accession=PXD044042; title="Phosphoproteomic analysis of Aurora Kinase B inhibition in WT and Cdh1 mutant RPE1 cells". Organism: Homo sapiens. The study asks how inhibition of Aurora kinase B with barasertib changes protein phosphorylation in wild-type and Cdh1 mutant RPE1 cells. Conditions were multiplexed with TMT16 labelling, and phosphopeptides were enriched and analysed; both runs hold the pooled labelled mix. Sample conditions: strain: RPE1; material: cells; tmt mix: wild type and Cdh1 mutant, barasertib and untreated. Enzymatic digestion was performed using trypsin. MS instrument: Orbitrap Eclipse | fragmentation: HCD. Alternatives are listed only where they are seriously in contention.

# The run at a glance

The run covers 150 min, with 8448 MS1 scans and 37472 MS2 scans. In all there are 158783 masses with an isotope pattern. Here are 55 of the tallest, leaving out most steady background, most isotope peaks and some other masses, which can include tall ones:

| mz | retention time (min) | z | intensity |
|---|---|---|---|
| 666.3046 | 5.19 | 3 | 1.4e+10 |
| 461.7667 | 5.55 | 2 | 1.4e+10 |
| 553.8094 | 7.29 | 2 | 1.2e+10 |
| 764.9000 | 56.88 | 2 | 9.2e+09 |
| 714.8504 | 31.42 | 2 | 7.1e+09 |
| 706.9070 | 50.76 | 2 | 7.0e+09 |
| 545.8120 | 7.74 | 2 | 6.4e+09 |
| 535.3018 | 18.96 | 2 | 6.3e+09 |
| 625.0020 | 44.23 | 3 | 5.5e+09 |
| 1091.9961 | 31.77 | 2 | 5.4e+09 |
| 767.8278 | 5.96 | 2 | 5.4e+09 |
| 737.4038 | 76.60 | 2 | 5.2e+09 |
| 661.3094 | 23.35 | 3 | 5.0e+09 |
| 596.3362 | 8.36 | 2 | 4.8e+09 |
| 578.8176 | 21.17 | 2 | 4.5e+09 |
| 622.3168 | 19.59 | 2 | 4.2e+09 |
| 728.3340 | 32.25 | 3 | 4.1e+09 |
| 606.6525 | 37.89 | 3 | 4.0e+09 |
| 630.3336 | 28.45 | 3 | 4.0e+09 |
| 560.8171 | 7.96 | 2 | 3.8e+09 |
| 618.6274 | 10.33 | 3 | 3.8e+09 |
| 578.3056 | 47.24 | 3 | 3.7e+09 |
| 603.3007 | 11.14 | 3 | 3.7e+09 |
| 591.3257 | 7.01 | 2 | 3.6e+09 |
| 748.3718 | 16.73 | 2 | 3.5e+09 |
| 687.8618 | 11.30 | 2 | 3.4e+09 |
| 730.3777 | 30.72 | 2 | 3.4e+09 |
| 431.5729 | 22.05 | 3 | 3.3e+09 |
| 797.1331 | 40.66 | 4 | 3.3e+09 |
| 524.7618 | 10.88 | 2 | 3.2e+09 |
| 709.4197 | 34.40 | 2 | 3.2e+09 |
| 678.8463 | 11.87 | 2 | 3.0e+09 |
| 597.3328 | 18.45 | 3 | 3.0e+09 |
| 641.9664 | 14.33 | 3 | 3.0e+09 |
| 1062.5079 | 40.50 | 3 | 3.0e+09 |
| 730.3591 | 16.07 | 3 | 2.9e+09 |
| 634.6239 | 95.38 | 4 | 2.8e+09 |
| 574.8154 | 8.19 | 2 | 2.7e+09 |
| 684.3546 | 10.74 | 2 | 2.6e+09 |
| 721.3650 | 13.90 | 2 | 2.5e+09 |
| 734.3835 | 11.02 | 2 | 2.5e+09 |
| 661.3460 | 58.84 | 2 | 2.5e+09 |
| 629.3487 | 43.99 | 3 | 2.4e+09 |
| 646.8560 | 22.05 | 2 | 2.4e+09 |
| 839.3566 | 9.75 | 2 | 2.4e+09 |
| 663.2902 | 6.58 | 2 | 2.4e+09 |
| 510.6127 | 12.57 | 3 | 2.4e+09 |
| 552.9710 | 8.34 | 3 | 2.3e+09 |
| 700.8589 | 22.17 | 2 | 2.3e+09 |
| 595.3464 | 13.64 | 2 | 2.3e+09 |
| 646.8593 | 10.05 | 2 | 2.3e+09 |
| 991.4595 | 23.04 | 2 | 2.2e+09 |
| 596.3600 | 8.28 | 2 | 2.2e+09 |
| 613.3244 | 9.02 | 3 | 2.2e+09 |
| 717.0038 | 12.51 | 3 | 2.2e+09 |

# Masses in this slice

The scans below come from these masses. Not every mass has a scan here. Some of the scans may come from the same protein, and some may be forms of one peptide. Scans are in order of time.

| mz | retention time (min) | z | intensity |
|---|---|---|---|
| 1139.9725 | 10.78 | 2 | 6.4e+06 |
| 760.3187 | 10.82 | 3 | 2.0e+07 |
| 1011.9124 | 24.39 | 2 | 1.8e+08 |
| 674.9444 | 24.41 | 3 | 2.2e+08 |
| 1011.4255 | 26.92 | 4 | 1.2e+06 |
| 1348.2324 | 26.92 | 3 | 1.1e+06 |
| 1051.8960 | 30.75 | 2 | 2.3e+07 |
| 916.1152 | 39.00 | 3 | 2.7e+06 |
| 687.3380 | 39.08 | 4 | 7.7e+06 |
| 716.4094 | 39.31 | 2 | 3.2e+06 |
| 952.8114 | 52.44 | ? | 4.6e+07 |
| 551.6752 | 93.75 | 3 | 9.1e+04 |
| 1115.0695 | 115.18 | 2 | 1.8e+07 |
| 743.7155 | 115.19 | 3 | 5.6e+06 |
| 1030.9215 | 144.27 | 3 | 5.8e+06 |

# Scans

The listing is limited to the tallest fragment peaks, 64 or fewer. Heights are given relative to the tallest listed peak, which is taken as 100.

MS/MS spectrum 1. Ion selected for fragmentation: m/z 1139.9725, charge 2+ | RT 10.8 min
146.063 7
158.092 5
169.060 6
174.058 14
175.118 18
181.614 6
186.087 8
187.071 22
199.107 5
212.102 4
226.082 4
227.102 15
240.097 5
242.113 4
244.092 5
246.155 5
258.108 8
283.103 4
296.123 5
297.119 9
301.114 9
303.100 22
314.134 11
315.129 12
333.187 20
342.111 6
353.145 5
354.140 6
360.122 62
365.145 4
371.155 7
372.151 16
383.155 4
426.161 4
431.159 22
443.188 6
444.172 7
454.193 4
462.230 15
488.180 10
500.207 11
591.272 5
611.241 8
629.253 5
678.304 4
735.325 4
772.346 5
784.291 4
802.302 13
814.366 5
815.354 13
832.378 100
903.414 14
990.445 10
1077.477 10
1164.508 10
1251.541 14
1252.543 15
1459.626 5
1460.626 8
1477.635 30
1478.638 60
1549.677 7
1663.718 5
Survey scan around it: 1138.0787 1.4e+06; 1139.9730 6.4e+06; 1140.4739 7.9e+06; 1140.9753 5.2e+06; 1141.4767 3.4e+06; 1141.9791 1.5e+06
Rank 1: [Acetyl]-MEGAGENAPESSSSAPGSEESAR - 99%
Source protein: TBC1 domain family member 2A (TBC1D2, Q9BYX2)
Fragment assignments:
146.063 7 a1
158.092 5 y1-NH3
169.060 6 int EG-H2O
174.058 14 b1
175.118 18 y1
181.614 6 unassigned
186.087 8 int NA
187.071 22 int EG
199.107 5 int PE-CO
212.102 4 unassigned
226.082 4 int EN-H2O
227.102 15 int PE
240.097 5 int EGA-H2O
242.113 4 int PGS
244.092 5 int EN
246.155 5 y2
258.108 8 int EGA
283.103 4 int GEN-H2O
296.123 5 int PES-H2O
297.119 9 int ENA-H2O
301.114 9 int GEN
303.100 22 b2
314.134 11 int PES
315.129 12 int ENA
333.187 20 y3
342.111 6 b3-H2O
353.145 5 unassigned
354.140 6 unassigned
360.122 62 b3
365.145 4 unassigned
371.155 7 int PGSE
372.151 16 int AGEN
383.155 4 unassigned
426.161 4 unassigned
431.159 22 b4
443.188 6 unassigned
444.172 7 unassigned
454.193 4 unassigned
462.230 15 y4
488.180 10 b5
500.207 11 unassigned
591.272 5 y5
611.241 8 unassigned
629.253 5 unassigned
678.304 4 y6
735.325 4 y7
772.346 5 unassigned
784.291 4 b8-H2O
802.302 13 b8
814.366 5 y8-H2O
815.354 13 y8-NH3
832.378 100 y8
903.414 14 y9
990.445 10 y10
1077.477 10 y11
1164.508 10 y12
1251.541 14 y13
1252.543 15 y13 13C
1459.626 5 y15-H2O
1460.626 8 y15-H2O 13C
1477.635 30 y15
1478.638 60 unassigned
1549.677 7 unassigned
1663.718 5 unassigned

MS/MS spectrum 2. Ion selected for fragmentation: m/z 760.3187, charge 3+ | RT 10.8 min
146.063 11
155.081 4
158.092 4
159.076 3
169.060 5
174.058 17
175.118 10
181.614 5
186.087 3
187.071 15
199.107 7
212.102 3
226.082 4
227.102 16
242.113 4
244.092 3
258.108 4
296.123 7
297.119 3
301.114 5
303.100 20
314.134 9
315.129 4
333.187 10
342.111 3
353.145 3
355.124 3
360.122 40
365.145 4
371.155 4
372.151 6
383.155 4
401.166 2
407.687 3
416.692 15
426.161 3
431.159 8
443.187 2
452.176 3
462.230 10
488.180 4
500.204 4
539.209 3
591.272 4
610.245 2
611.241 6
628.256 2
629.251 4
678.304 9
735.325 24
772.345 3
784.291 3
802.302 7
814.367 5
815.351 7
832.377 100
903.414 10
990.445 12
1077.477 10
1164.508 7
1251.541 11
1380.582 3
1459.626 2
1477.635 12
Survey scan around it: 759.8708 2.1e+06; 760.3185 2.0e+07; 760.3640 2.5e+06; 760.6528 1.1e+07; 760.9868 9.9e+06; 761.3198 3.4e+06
Same neutral mass as scan 1, at another charge and at about the same time. Shared peaks include that scan's y7, y8, y9, y10, y11, y12, y13 and y15.
Rank 1: [Acetyl]-MEGAGENAPESSSSAPGSEESAR - 99%
Source protein: TBC1 domain family member 2A (TBC1D2, Q9BYX2)
Fragment assignments:
146.063 11 a1
155.081 4 int PG
158.092 4 y1-NH3
159.076 3 int SA
169.060 5 int EG-H2O
174.058 17 b1
175.118 10 y1
181.614 5 unassigned
186.087 3 int NA
187.071 15 int EG
199.107 7 int PE-CO
212.102 3 unassigned
226.082 4 int EN-H2O
227.102 16 int PE
242.113 4 int PGS
244.092 3 int EN
258.108 4 int EGA
296.123 7 int PES-H2O
297.119 3 int ENA-H2O
301.114 5 int GEN
303.100 20 b2
314.134 9 int PES
315.129 4 int ENA
333.187 10 y3
342.111 3 b3-H2O
353.145 3 unassigned
355.124 3 unassigned
360.122 40 b3
365.145 4 unassigned
371.155 4 int PGSE
372.151 6 int AGEN
383.155 4 unassigned
401.166 2 int PESS
407.687 3 y8-H2O²⁺
416.692 15 y8²⁺
426.161 3 unassigned
431.159 8 b4
443.187 2 unassigned
452.176 3 unassigned
462.230 10 y4
488.180 4 b5
500.204 4 unassigned
539.209 3 unassigned
591.272 4 y5
610.245 2 unassigned
611.241 6 unassigned
628.256 2 unassigned
629.251 4 unassigned
678.304 9 y6
735.325 24 y7
772.345 3 unassigned
784.291 3 b8-H2O
802.302 7 b8
814.367 5 y8-H2O
815.351 7 y8-NH3
832.377 100 y8
903.414 10 y9
990.445 12 y10
1077.477 10 y11
1164.508 7 y12
1251.541 11 y13
1380.582 3 y14
1459.626 2 y15-H2O
1477.635 12 y15

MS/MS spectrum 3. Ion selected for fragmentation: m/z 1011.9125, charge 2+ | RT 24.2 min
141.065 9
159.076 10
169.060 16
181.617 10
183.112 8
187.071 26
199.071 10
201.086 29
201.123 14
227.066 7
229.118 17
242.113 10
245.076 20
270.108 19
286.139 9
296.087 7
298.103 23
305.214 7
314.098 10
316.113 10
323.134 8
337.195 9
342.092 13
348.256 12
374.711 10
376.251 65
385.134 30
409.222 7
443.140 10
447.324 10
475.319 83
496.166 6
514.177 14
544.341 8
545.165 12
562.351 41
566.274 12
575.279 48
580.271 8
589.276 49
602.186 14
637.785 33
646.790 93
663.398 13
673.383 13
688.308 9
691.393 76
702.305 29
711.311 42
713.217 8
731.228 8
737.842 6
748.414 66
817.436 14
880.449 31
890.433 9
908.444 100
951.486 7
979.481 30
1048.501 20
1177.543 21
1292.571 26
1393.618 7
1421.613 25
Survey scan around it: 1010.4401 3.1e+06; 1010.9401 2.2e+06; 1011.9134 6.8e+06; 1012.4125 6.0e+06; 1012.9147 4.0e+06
Rank 1: [TMTpro]-AVSEGC[Carbamidomethyl]AS[Phospho]EDEVEGEA - 99%
Source protein: TBC1 domain family member 2A (TBC1D2, Q9BYX2)
Fragment assignments:
141.065 9 unassigned
159.076 10 int EG-CO
169.060 16 int EG-H2O
181.617 10 unassigned
183.112 8 unassigned
187.071 26 int EG
199.071 10 unassigned
201.086 29 y2-H2O
201.123 14 int EV-CO
227.066 7 int ED-H2O
229.118 17 int EV
242.113 10 unassigned
245.076 20 int ED
270.108 19 unassigned
286.139 9 int VEG
296.087 7 unassigned
298.103 23 int EGE-H2O
305.214 7 intact tag
314.098 10 unassigned
316.113 10 int EGE
323.134 8 unassigned
337.195 9 unassigned
342.092 13 unassigned
348.256 12 a1
374.711 10 unassigned
376.251 65 b1
385.134 30 unassigned
409.222 7 unassigned
443.140 10 unassigned
447.324 10 a2
475.319 83 b2
496.166 6 unassigned
514.177 14 unassigned
544.341 8 b3-H2O
545.165 12 unassigned
562.351 41 b3
566.274 12 unassigned
575.279 48 unassigned
580.271 8 unassigned
589.276 49 unassigned
602.186 14 unassigned
637.785 33 unassigned
646.790 93 unassigned
663.398 13 a4
673.383 13 b4-H2O
688.308 9 unassigned
691.393 76 b4
702.305 29 unassigned
711.311 42 unassigned
713.217 8 unassigned
731.228 8 unassigned
737.842 6 unassigned
748.414 66 b5
817.436 14 unassigned
880.449 31 a6
890.433 9 b6-H2O
908.444 100 b6
951.486 7 a7
979.481 30 b7
1048.501 20 b8-H3PO4
1177.543 21 b9-H3PO4
1292.571 26 b10-H3PO4
1393.618 7 unassigned
1421.613 25 b11-H3PO4

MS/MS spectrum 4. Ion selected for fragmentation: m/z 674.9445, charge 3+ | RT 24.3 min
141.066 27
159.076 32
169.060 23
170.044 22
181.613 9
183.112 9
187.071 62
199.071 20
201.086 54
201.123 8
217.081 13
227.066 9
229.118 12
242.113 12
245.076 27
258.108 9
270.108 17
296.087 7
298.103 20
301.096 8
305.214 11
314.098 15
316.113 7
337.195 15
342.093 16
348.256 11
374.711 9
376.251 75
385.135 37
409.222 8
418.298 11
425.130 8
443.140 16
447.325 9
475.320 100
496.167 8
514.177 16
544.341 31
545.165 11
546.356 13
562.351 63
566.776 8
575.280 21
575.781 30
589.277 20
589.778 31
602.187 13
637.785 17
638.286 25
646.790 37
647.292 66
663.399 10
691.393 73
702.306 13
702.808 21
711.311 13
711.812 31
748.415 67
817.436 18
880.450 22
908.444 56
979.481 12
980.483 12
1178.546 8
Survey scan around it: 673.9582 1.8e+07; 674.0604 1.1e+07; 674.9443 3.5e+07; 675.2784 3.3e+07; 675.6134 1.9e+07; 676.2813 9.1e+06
The same neutral mass as scan 3, at another charge and at about the same time. The peaks in common include that scan's b1, b2, b3, b4, b5, b6 and b7.
Rank 1: [TMTpro]-AVSEGC[Carbamidomethyl]AS[Phospho]EDEVEGEA - 90%
Source protein: TBC1 domain family member 2A (TBC1D2, Q9BYX2)
Fragment assignments:
141.066 27 unassigned
159.076 32 unassigned
169.060 23 unassigned
170.044 22 unassigned
181.613 9 unassigned
183.112 9 unassigned
187.071 62 unassigned
199.071 20 unassigned
201.086 54 y2-H2O
201.123 8 unassigned
217.081 13 unassigned
227.066 9 unassigned
229.118 12 unassigned
242.113 12 unassigned
245.076 27 unassigned
258.108 9 y3-H2O
270.108 17 unassigned
296.087 7 unassigned
298.103 20 int EGE-H2O
301.096 8 unassigned
305.214 11 intact tag
314.098 15 unassigned
316.113 7 int EGE
337.195 15 unassigned
342.093 16 unassigned
348.256 11 a1
374.711 9 unassigned
376.251 75 b1
385.135 37 unassigned
409.222 8 unassigned
418.298 11 unassigned
425.130 8 unassigned
443.140 16 unassigned
447.325 9 a2
475.320 100 b2
496.167 8 unassigned
514.177 16 unassigned
544.341 31 b3-H2O
545.165 11 unassigned
546.356 13 unassigned
562.351 63 b3
566.776 8 unassigned
575.280 21 unassigned
575.781 30 unassigned
589.277 20 unassigned
589.778 31 unassigned
602.187 13 unassigned
637.785 17 unassigned
638.286 25 unassigned
646.790 37 unassigned
647.292 66 unassigned
663.399 10 a4
691.393 73 b4
702.306 13 unassigned
702.808 21 unassigned
711.311 13 unassigned
711.812 31 unassigned
748.415 67 b5
817.436 18 unassigned
880.450 22 a6
908.444 56 b6
979.481 12 b7
980.483 12 b7 13C
1178.546 8 unassigned

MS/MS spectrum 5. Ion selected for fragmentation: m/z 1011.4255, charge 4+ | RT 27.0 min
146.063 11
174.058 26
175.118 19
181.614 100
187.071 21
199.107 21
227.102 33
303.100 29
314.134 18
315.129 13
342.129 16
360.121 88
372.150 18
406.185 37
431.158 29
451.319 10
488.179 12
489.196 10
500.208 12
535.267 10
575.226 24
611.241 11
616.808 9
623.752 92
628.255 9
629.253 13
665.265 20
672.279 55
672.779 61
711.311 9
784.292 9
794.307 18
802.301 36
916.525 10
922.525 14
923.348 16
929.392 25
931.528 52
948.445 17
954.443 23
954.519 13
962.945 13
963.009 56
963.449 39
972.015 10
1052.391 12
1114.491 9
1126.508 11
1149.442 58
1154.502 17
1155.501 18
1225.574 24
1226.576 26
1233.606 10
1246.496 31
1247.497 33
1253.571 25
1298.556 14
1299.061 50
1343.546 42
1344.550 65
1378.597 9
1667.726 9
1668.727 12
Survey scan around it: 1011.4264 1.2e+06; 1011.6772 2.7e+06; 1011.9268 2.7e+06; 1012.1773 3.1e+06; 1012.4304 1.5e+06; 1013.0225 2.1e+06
Compared with scan 2, the neutral mass is about 1763.74 Da heavier. The peaks in common include that scan's b1, b2, b3, b4, b5, b8 and y1. Shifted by that mass, divided by the ion's charge: that scan's y8²⁺ to 1298.556 (y24²⁺ here).
Rank 1: [Acetyl]-MEGAGENAPESSSSAPGSEESARDPQVPPPEEESGDC[Carbamidomethyl]AR - 90%
Source protein: TBC1 domain family member 2A (TBC1D2, Q9BYX2)
Fragment assignments:
146.063 11 a1
174.058 26 b1
175.118 19 y1
181.614 100 unassigned
187.071 21 int EG
199.107 21 int PE-CO
227.102 33 int PE
303.100 29 b2
314.134 18 int PES
315.129 13 int ENA
342.129 16 unassigned
360.121 88 b3
372.150 18 int AGEN
406.185 37 y3
431.158 29 b4
451.319 10 unassigned
488.179 12 b5
489.196 10 unassigned
500.208 12 unassigned
535.267 10 unassigned
575.226 24 y10²⁺
611.241 11 unassigned
616.808 9 unassigned
623.752 92 y11²⁺
628.255 9 unassigned
629.253 13 unassigned
665.265 20 y6
672.279 55 y12²⁺
672.779 61 y12²⁺ 13C
711.311 9 unassigned
784.292 9 b8-H2O
794.307 18 y7
802.301 36 b8
916.525 10 unassigned
922.525 14 unassigned
923.348 16 y8
929.392 25 unassigned
931.528 52 unassigned
948.445 17 unassigned
954.443 23 unassigned
954.519 13 unassigned
962.945 13 unassigned
963.009 56 unassigned
963.449 39 unassigned
972.015 10 unassigned
1052.391 12 y9
1114.491 9 unassigned
1126.508 11 unassigned
1149.442 58 y10
1154.502 17 unassigned
1155.501 18 unassigned
1225.574 24 unassigned
1226.576 26 unassigned
1233.606 10 unassigned
1246.496 31 y11
1247.497 33 y11 13C
1253.571 25 unassigned
1298.556 14 y24²⁺
1299.061 50 unassigned
1343.546 42 y12
1344.550 65 y12 13C
1378.597 9 unassigned
1667.726 9 y15
1668.727 12 y15 13C

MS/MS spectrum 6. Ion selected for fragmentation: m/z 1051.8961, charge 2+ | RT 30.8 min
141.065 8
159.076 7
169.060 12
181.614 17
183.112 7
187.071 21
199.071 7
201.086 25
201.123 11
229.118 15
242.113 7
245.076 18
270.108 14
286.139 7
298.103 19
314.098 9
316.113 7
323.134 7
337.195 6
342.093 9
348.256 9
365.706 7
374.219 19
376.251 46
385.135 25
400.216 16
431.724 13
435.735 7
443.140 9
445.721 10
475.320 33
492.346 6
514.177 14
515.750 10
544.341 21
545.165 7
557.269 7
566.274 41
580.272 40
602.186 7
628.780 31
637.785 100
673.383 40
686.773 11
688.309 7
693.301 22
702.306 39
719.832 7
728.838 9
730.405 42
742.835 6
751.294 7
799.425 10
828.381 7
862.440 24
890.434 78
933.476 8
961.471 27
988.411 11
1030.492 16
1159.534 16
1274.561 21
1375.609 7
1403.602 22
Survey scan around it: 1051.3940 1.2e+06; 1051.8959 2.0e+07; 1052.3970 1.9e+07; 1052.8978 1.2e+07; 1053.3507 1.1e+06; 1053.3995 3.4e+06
Against scan 4, this peptide measures about 79.97 Da heavier. The peaks in common include scan 4's b1 and b2. Shifted by that mass: scan 4's b5 to 828.381, b6 to 988.411.
Rank 1: [TMTpro]-AVS[Phospho]EGC[Carbamidomethyl]AS[Phospho]EDEVEGEA - 90%
Source protein: TBC1 domain family member 2A (TBC1D2, Q9BYX2)
Fragment assignments:
141.065 8 unassigned
159.076 7 unassigned
169.060 12 unassigned
181.614 17 unassigned
183.112 7 unassigned
187.071 21 unassigned
199.071 7 unassigned
201.086 25 y2-H2O
201.123 11 unassigned
229.118 15 unassigned
242.113 7 unassigned
245.076 18 unassigned
270.108 14 unassigned
286.139 7 int VEG
298.103 19 int EGE-H2O
314.098 9 unassigned
316.113 7 int EGE
323.134 7 unassigned
337.195 6 unassigned
342.093 9 unassigned
348.256 9 a1
365.706 7 unassigned
374.219 19 unassigned
376.251 46 b1
385.135 25 unassigned
400.216 16 unassigned
431.724 13 unassigned
435.735 7 unassigned
443.140 9 unassigned
445.721 10 unassigned
475.320 33 b2
492.346 6 unassigned
514.177 14 unassigned
515.750 10 unassigned
544.341 21 b3-H3PO4
545.165 7 unassigned
557.269 7 unassigned
566.274 41 unassigned
580.272 40 unassigned
602.186 7 unassigned
628.780 31 unassigned
637.785 100 unassigned
673.383 40 b4-H3PO4
686.773 11 unassigned
688.309 7 unassigned
693.301 22 unassigned
702.306 39 unassigned
719.832 7 unassigned
728.838 9 unassigned
730.405 42 b5-H3PO4
742.835 6 unassigned
751.294 7 unassigned
799.425 10 unassigned
828.381 7 b5
862.440 24 unassigned
890.434 78 b6-H3PO4
933.476 8 unassigned
961.471 27 b7-H3PO4
988.411 11 b6
1030.492 16 unassigned
1159.534 16 unassigned
1274.561 21 unassigned
1375.609 7 unassigned
1403.602 22 unassigned

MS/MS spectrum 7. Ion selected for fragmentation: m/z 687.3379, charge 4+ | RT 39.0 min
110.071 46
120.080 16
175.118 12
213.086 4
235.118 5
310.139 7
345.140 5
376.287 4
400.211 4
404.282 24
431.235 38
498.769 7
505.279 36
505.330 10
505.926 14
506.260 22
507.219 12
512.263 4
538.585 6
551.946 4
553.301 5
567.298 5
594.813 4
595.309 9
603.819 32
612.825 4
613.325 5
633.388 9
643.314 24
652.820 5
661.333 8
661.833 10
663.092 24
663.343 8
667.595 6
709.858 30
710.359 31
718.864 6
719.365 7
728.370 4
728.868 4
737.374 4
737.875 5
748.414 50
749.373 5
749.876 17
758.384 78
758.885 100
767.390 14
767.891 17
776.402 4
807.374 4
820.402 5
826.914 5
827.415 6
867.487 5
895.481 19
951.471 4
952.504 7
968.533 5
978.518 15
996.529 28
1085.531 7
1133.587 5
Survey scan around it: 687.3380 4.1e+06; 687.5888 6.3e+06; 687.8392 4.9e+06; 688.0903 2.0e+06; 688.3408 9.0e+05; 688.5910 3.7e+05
Rank 1: [TMTpro]-VTQDFTHPPDQS[Phospho]PLRPDAANR - 99%
Source protein: TBC1 domain family member 2A (TBC1D2, Q9BYX2)
Fragment assignments:
110.071 46 imm. H
120.080 16 imm. F
175.118 12 y1
213.086 4 int PD
235.118 5 int HP
310.139 7 int PPD
345.140 5 int TQD
376.287 4 a1
400.211 4 y7²⁺
404.282 24 b1
431.235 38 y4
498.769 7 unassigned
505.279 36 y9²⁺
505.330 10 b2
505.926 14 unassigned
506.260 22 unassigned
507.219 12 unassigned
512.263 4 unassigned
538.585 6 y14³⁺
551.946 4 unassigned
553.301 5 unassigned
567.298 5 b7²⁺
594.813 4 unassigned
595.309 9 unassigned
603.819 32 y11-H3PO4²⁺
612.825 4 unassigned
613.325 5 unassigned
633.388 9 b3
643.314 24 y6
652.820 5 unassigned
661.333 8 y12-H3PO4²⁺
661.833 10 y12-H3PO4²⁺ 13C
663.092 24 unassigned
663.343 8 unassigned
667.595 6 unassigned
709.858 30 y13-H3PO4²⁺
710.359 31 y13-H3PO4²⁺ 13C
718.864 6 unassigned
719.365 7 unassigned
728.370 4 unassigned
728.868 4 unassigned
737.374 4 unassigned
737.875 5 unassigned
748.414 50 b4
749.373 5 unassigned
749.876 17 unassigned
758.384 78 y14-H3PO4²⁺
758.885 100 y14-H3PO4²⁺ 13C
767.390 14 unassigned
767.891 17 unassigned
776.402 4 unassigned
807.374 4 y14²⁺
820.402 5 b12-H3PO4²⁺
826.914 5 y15-H3PO4²⁺
827.415 6 y15-H3PO4²⁺ 13C
867.487 5 a5
895.481 19 b5
951.471 4 unassigned
952.504 7 unassigned
968.533 5 a6
978.518 15 b6-H2O
996.529 28 b6
1085.531 7 unassigned
1133.587 5 b7

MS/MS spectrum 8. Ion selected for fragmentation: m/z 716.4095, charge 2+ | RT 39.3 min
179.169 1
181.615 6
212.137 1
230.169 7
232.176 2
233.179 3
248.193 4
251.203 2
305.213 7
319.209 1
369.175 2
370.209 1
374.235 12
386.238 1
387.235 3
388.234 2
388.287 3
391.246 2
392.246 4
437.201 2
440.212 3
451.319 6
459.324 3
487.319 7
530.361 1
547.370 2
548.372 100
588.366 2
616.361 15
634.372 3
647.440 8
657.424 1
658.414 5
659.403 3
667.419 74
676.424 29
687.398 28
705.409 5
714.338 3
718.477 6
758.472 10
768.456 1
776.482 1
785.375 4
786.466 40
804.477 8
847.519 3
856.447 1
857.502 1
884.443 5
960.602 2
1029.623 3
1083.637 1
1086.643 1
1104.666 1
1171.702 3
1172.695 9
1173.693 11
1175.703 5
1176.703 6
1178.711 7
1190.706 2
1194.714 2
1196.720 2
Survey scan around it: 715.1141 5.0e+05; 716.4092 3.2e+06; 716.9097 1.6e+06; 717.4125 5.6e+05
Rank 1: [TMTpro]-S[Phospho]LEAVPK[TMTpro] - 99%
Source protein: TBC1 domain family member 2A (TBC1D2, Q9BYX2)
Fragment assignments:
179.169 1 unassigned
181.615 6 unassigned
212.137 1 unassigned
230.169 7 unassigned
232.176 2 unassigned
233.179 3 unassigned
248.193 4 unassigned
251.203 2 unassigned
305.213 7 intact tag
319.209 1 unassigned
369.175 2 unassigned
370.209 1 unassigned
374.235 12 unassigned
386.238 1 unassigned
387.235 3 unassigned
388.234 2 unassigned
388.287 3 unassigned
391.246 2 unassigned
392.246 4 unassigned
437.201 2 unassigned
440.212 3 unassigned
451.319 6 y1
459.324 3 unassigned
487.319 7 b2-H3PO4
530.361 1 y2-H2O
547.370 2 unassigned
548.372 100 y2
588.366 2 unassigned
616.361 15 b3-H3PO4
634.372 3 unassigned
647.440 8 y3
657.424 1 unassigned
658.414 5 unassigned
659.403 3 unassigned
667.419 74 precursor-H3PO4²⁺
676.424 29 unassigned
687.398 28 b4-H3PO4
705.409 5 unassigned
714.338 3 b3
718.477 6 y4
758.472 10 unassigned
768.456 1 unassigned
776.482 1 unassigned
785.375 4 b4
786.466 40 b5-H3PO4
804.477 8 unassigned
847.519 3 y5
856.447 1 a5
857.502 1 unassigned
884.443 5 b5
960.602 2 y6
1029.623 3 unassigned
1083.637 1 unassigned
1086.643 1 unassigned
1104.666 1 unassigned
1171.702 3 unassigned
1172.695 9 unassigned
1173.693 11 unassigned
1175.703 5 unassigned
1176.703 6 unassigned
1178.711 7 unassigned
1190.706 2 unassigned
1194.714 2 unassigned
1196.720 2 unassigned

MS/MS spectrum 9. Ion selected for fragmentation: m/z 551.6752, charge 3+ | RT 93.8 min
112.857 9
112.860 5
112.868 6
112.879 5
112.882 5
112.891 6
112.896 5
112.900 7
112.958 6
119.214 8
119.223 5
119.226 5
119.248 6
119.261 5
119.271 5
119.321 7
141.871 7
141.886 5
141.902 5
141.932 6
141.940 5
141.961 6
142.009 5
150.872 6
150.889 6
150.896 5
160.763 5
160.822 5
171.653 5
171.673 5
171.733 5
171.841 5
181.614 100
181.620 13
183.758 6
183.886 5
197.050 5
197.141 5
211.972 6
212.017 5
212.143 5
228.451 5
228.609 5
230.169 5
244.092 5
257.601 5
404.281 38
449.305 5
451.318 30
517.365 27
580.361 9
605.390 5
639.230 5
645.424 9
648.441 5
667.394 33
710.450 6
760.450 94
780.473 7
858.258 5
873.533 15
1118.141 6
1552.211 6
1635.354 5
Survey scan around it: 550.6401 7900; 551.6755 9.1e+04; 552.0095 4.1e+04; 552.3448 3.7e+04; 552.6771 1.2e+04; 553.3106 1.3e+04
Rank 1: [TMTpro]-VLQDLLSEK[TMTpro] - 99%
Source protein: TBC1 domain family member 2A (TBC1D2, Q9BYX2)
Fragment assignments:
112.857 9 unassigned
112.860 5 unassigned
112.868 6 unassigned
112.879 5 unassigned
112.882 5 unassigned
112.891 6 unassigned
112.896 5 unassigned
112.900 7 unassigned
112.958 6 unassigned
119.214 8 unassigned
119.223 5 unassigned
119.226 5 unassigned
119.248 6 unassigned
119.261 5 unassigned
119.271 5 unassigned
119.321 7 unassigned
141.871 7 unassigned
141.886 5 unassigned
141.902 5 unassigned
141.932 6 unassigned
141.940 5 unassigned
141.961 6 unassigned
142.009 5 unassigned
150.872 6 unassigned
150.889 6 unassigned
150.896 5 unassigned
160.763 5 unassigned
160.822 5 unassigned
171.653 5 unassigned
171.673 5 unassigned
171.733 5 unassigned
171.841 5 unassigned
181.614 100 unassigned
181.620 13 unassigned
183.758 6 unassigned
183.886 5 unassigned
197.050 5 unassigned
197.141 5 unassigned
211.972 6 unassigned
212.017 5 unassigned
212.143 5 unassigned
228.451 5 unassigned
228.609 5 unassigned
230.169 5 unassigned
244.092 5 unassigned
257.601 5 unassigned
404.281 38 b1
449.305 5 unassigned
451.318 30 y1
517.365 27 b2
580.361 9 y2
605.390 5 unassigned
639.230 5 unassigned
645.424 9 b3
648.441 5 unassigned
667.394 33 y3
710.450 6 unassigned
760.450 94 b4
780.473 7 y4
858.258 5 unassigned
873.533 15 b5
1118.141 6 unassigned
1552.211 6 unassigned
1635.354 5 unassigned

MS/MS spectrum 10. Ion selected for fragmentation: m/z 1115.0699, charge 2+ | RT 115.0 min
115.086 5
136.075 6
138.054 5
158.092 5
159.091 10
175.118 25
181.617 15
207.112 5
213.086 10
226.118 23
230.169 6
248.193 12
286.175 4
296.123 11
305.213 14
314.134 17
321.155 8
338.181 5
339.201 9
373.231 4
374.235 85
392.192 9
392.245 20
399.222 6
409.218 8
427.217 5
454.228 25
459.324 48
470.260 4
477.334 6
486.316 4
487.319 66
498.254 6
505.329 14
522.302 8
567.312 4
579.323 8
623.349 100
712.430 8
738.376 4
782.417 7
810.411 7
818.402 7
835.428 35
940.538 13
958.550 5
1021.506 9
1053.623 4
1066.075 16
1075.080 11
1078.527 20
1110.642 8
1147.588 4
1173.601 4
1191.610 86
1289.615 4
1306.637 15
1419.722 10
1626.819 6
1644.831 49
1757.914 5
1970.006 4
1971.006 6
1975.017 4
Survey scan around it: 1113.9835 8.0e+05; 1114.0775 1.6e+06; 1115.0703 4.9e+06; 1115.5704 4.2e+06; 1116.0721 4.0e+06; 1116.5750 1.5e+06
Rank 1: [TMTpro]-S[Phospho]IPQLDLGWPDTIAYR - 99%
Source protein: Protein FAM83G (FAM83G, A6ND36)
Fragment assignments:
115.086 5 unassigned
136.075 6 imm. Y
138.054 5 unassigned
158.092 5 y1-NH3
159.091 10 imm. W
175.118 25 y1
181.617 15 unassigned
207.112 5 unassigned
213.086 10 int PD
226.118 23 int PQ
230.169 6 unassigned
248.193 12 unassigned
286.175 4 int TIA
296.123 11 int PDT-H2O
305.213 14 intact tag
314.134 17 int PDT
321.155 8 y2-NH3
338.181 5 y2
339.201 9 int IPQ
373.231 4 unassigned
374.235 85 unassigned
392.192 9 y3-NH3
392.245 20 unassigned
399.222 6 int LDLG
409.218 8 y3
427.217 5 int PDTI
454.228 25 int PQLD
459.324 48 unassigned
470.260 4 int QLDL
477.334 6 unassigned
486.316 4 unassigned
487.319 66 b2-H3PO4
498.254 6 int PDTIA
505.329 14 unassigned
522.302 8 y4
567.312 4 int PQLDL
579.323 8 unassigned
623.349 100 y5
712.430 8 b4-H3PO4
738.376 4 y6
782.417 7 unassigned
810.411 7 b4
818.402 7 y7-NH3
835.428 35 y7
940.538 13 b6-H3PO4
958.550 5 unassigned
1021.506 9 y8
1053.623 4 b7-H3PO4
1066.075 16 precursor-H3PO4²⁺
1075.080 11 unassigned
1078.527 20 y9
1110.642 8 b8-H3PO4
1147.588 4 unassigned
1173.601 4 y10-H2O
1191.610 86 y10
1289.615 4 y11-NH3
1306.637 15 y11
1419.722 10 y12
1626.819 6 y14-H2O
1644.831 49 y14
1757.914 5 y15
1970.006 4 unassigned
1971.006 6 unassigned
1975.017 4 unassigned

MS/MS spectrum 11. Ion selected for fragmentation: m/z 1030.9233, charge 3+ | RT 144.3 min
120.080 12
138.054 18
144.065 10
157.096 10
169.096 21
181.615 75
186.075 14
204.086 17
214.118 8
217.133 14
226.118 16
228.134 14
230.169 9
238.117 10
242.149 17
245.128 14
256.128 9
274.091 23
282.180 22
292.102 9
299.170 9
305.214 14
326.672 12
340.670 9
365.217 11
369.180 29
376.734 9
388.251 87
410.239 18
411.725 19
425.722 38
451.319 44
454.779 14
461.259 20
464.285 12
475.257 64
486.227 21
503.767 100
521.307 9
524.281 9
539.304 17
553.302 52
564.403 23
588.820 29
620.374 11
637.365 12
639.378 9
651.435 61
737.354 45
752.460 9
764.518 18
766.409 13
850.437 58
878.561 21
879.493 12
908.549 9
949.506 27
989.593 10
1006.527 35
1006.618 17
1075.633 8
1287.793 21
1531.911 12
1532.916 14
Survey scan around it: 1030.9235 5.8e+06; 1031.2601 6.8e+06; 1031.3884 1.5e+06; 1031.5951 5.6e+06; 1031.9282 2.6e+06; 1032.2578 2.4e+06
Rank 1: [TMTpro]-T[Phospho]PPGLVGVAAALQPFPALQNISLK[TMTpro] - 99%
Source protein: TBC1 domain family member 2A (TBC1D2, Q9BYX2)
Fragment assignments:
120.080 12 imm. F
138.054 18 unassigned
144.065 10 unassigned
157.096 10 unassigned
169.096 21 unassigned
181.615 75 unassigned
186.075 14 unassigned
204.086 17 unassigned
214.118 8 int AAA
217.133 14 unassigned
226.118 16 unassigned
228.134 14 int GVA
230.169 9 unassigned
238.117 10 unassigned
242.149 17 int VAA
245.128 14 unassigned
256.128 9 unassigned
274.091 23 unassigned
282.180 22 int PAL
292.102 9 unassigned
299.170 9 int GVAA
305.214 14 intact tag
326.672 12 unassigned
340.670 9 unassigned
365.217 11 int PPGL
369.180 29 unassigned
376.734 9 unassigned
388.251 87 unassigned
410.239 18 int ALQP
411.725 19 unassigned
425.722 38 unassigned
451.319 44 y1
454.779 14 unassigned
461.259 20 unassigned
464.285 12 int PPGLV
475.257 64 unassigned
486.227 21 b1
503.767 100 unassigned
521.307 9 int PPGLVG
524.281 9 int PALQN
539.304 17 unassigned
553.302 52 unassigned
564.403 23 y2
588.820 29 unassigned
620.374 11 unassigned
637.365 12 int PALQNI
639.378 9 b4-H3PO4
651.435 61 y3
737.354 45 b4
752.460 9 b5-H3PO4
764.518 18 y4
766.409 13 unassigned
850.437 58 b5
878.561 21 y5
879.493 12 unassigned
908.549 9 b7-H3PO4
949.506 27 b6
989.593 10 y6-NH3
1006.527 35 b7
1006.618 17 y6
1075.633 8 unassigned
1287.793 21 y9
1531.911 12 y11
1532.916 14 y11 13C

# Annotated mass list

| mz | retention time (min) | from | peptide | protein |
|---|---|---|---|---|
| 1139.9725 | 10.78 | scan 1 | [Acetyl]-MEGAGENAPESSSSAPGSEESAR | TBC1D2 |
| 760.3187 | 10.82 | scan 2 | [Acetyl]-MEGAGENAPESSSSAPGSEESAR | TBC1D2 |
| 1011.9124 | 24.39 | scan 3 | [TMTpro]-AVSEGC[Carbamidomethyl]AS[Phospho]EDEVEGEA | TBC1D2 |
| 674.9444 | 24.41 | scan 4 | [TMTpro]-AVSEGC[Carbamidomethyl]AS[Phospho]EDEVEGEA | TBC1D2 |
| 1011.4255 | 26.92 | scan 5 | [Acetyl]-MEGAGENAPESSSSAPGSEESARDPQVPPPEEESGDC[Carbamidomethyl]AR | TBC1D2 |
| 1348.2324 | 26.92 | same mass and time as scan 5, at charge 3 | [Acetyl]-MEGAGENAPESSSSAPGSEESARDPQVPPPEEESGDC[Carbamidomethyl]AR | TBC1D2 |
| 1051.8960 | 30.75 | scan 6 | [TMTpro]-AVS[Phospho]EGC[Carbamidomethyl]AS[Phospho]EDEVEGEA | TBC1D2 |
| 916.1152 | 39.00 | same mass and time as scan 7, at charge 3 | [TMTpro]-VTQDFTHPPDQS[Phospho]PLRPDAANR | TBC1D2 |
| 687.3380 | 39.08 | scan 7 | [TMTpro]-VTQDFTHPPDQS[Phospho]PLRPDAANR | TBC1D2 |
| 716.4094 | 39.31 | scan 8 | [TMTpro]-S[Phospho]LEAVPK[TMTpro] | TBC1D2 |
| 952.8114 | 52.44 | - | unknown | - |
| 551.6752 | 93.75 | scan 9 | [TMTpro]-VLQDLLSEK[TMTpro] | TBC1D2 |
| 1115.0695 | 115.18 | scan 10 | [TMTpro]-S[Phospho]IPQLDLGWPDTIAYR | FAM83G |
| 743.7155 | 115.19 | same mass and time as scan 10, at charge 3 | [TMTpro]-S[Phospho]IPQLDLGWPDTIAYR | FAM83G |
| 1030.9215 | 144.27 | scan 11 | [TMTpro]-T[Phospho]PPGLVGVAAALQPFPALQNISLK[TMTpro] | TBC1D2 |

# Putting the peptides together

- Scans 1, 2, 3, 4, 5, 6, 7, 8, 9 and 11: 7 peptides of TBC1 domain family member 2A (TBC1D2, Q9BYX2). These scans cover residues 1-46, 186-209, 425-445, 762-770 and 913-928 of its 928 residues.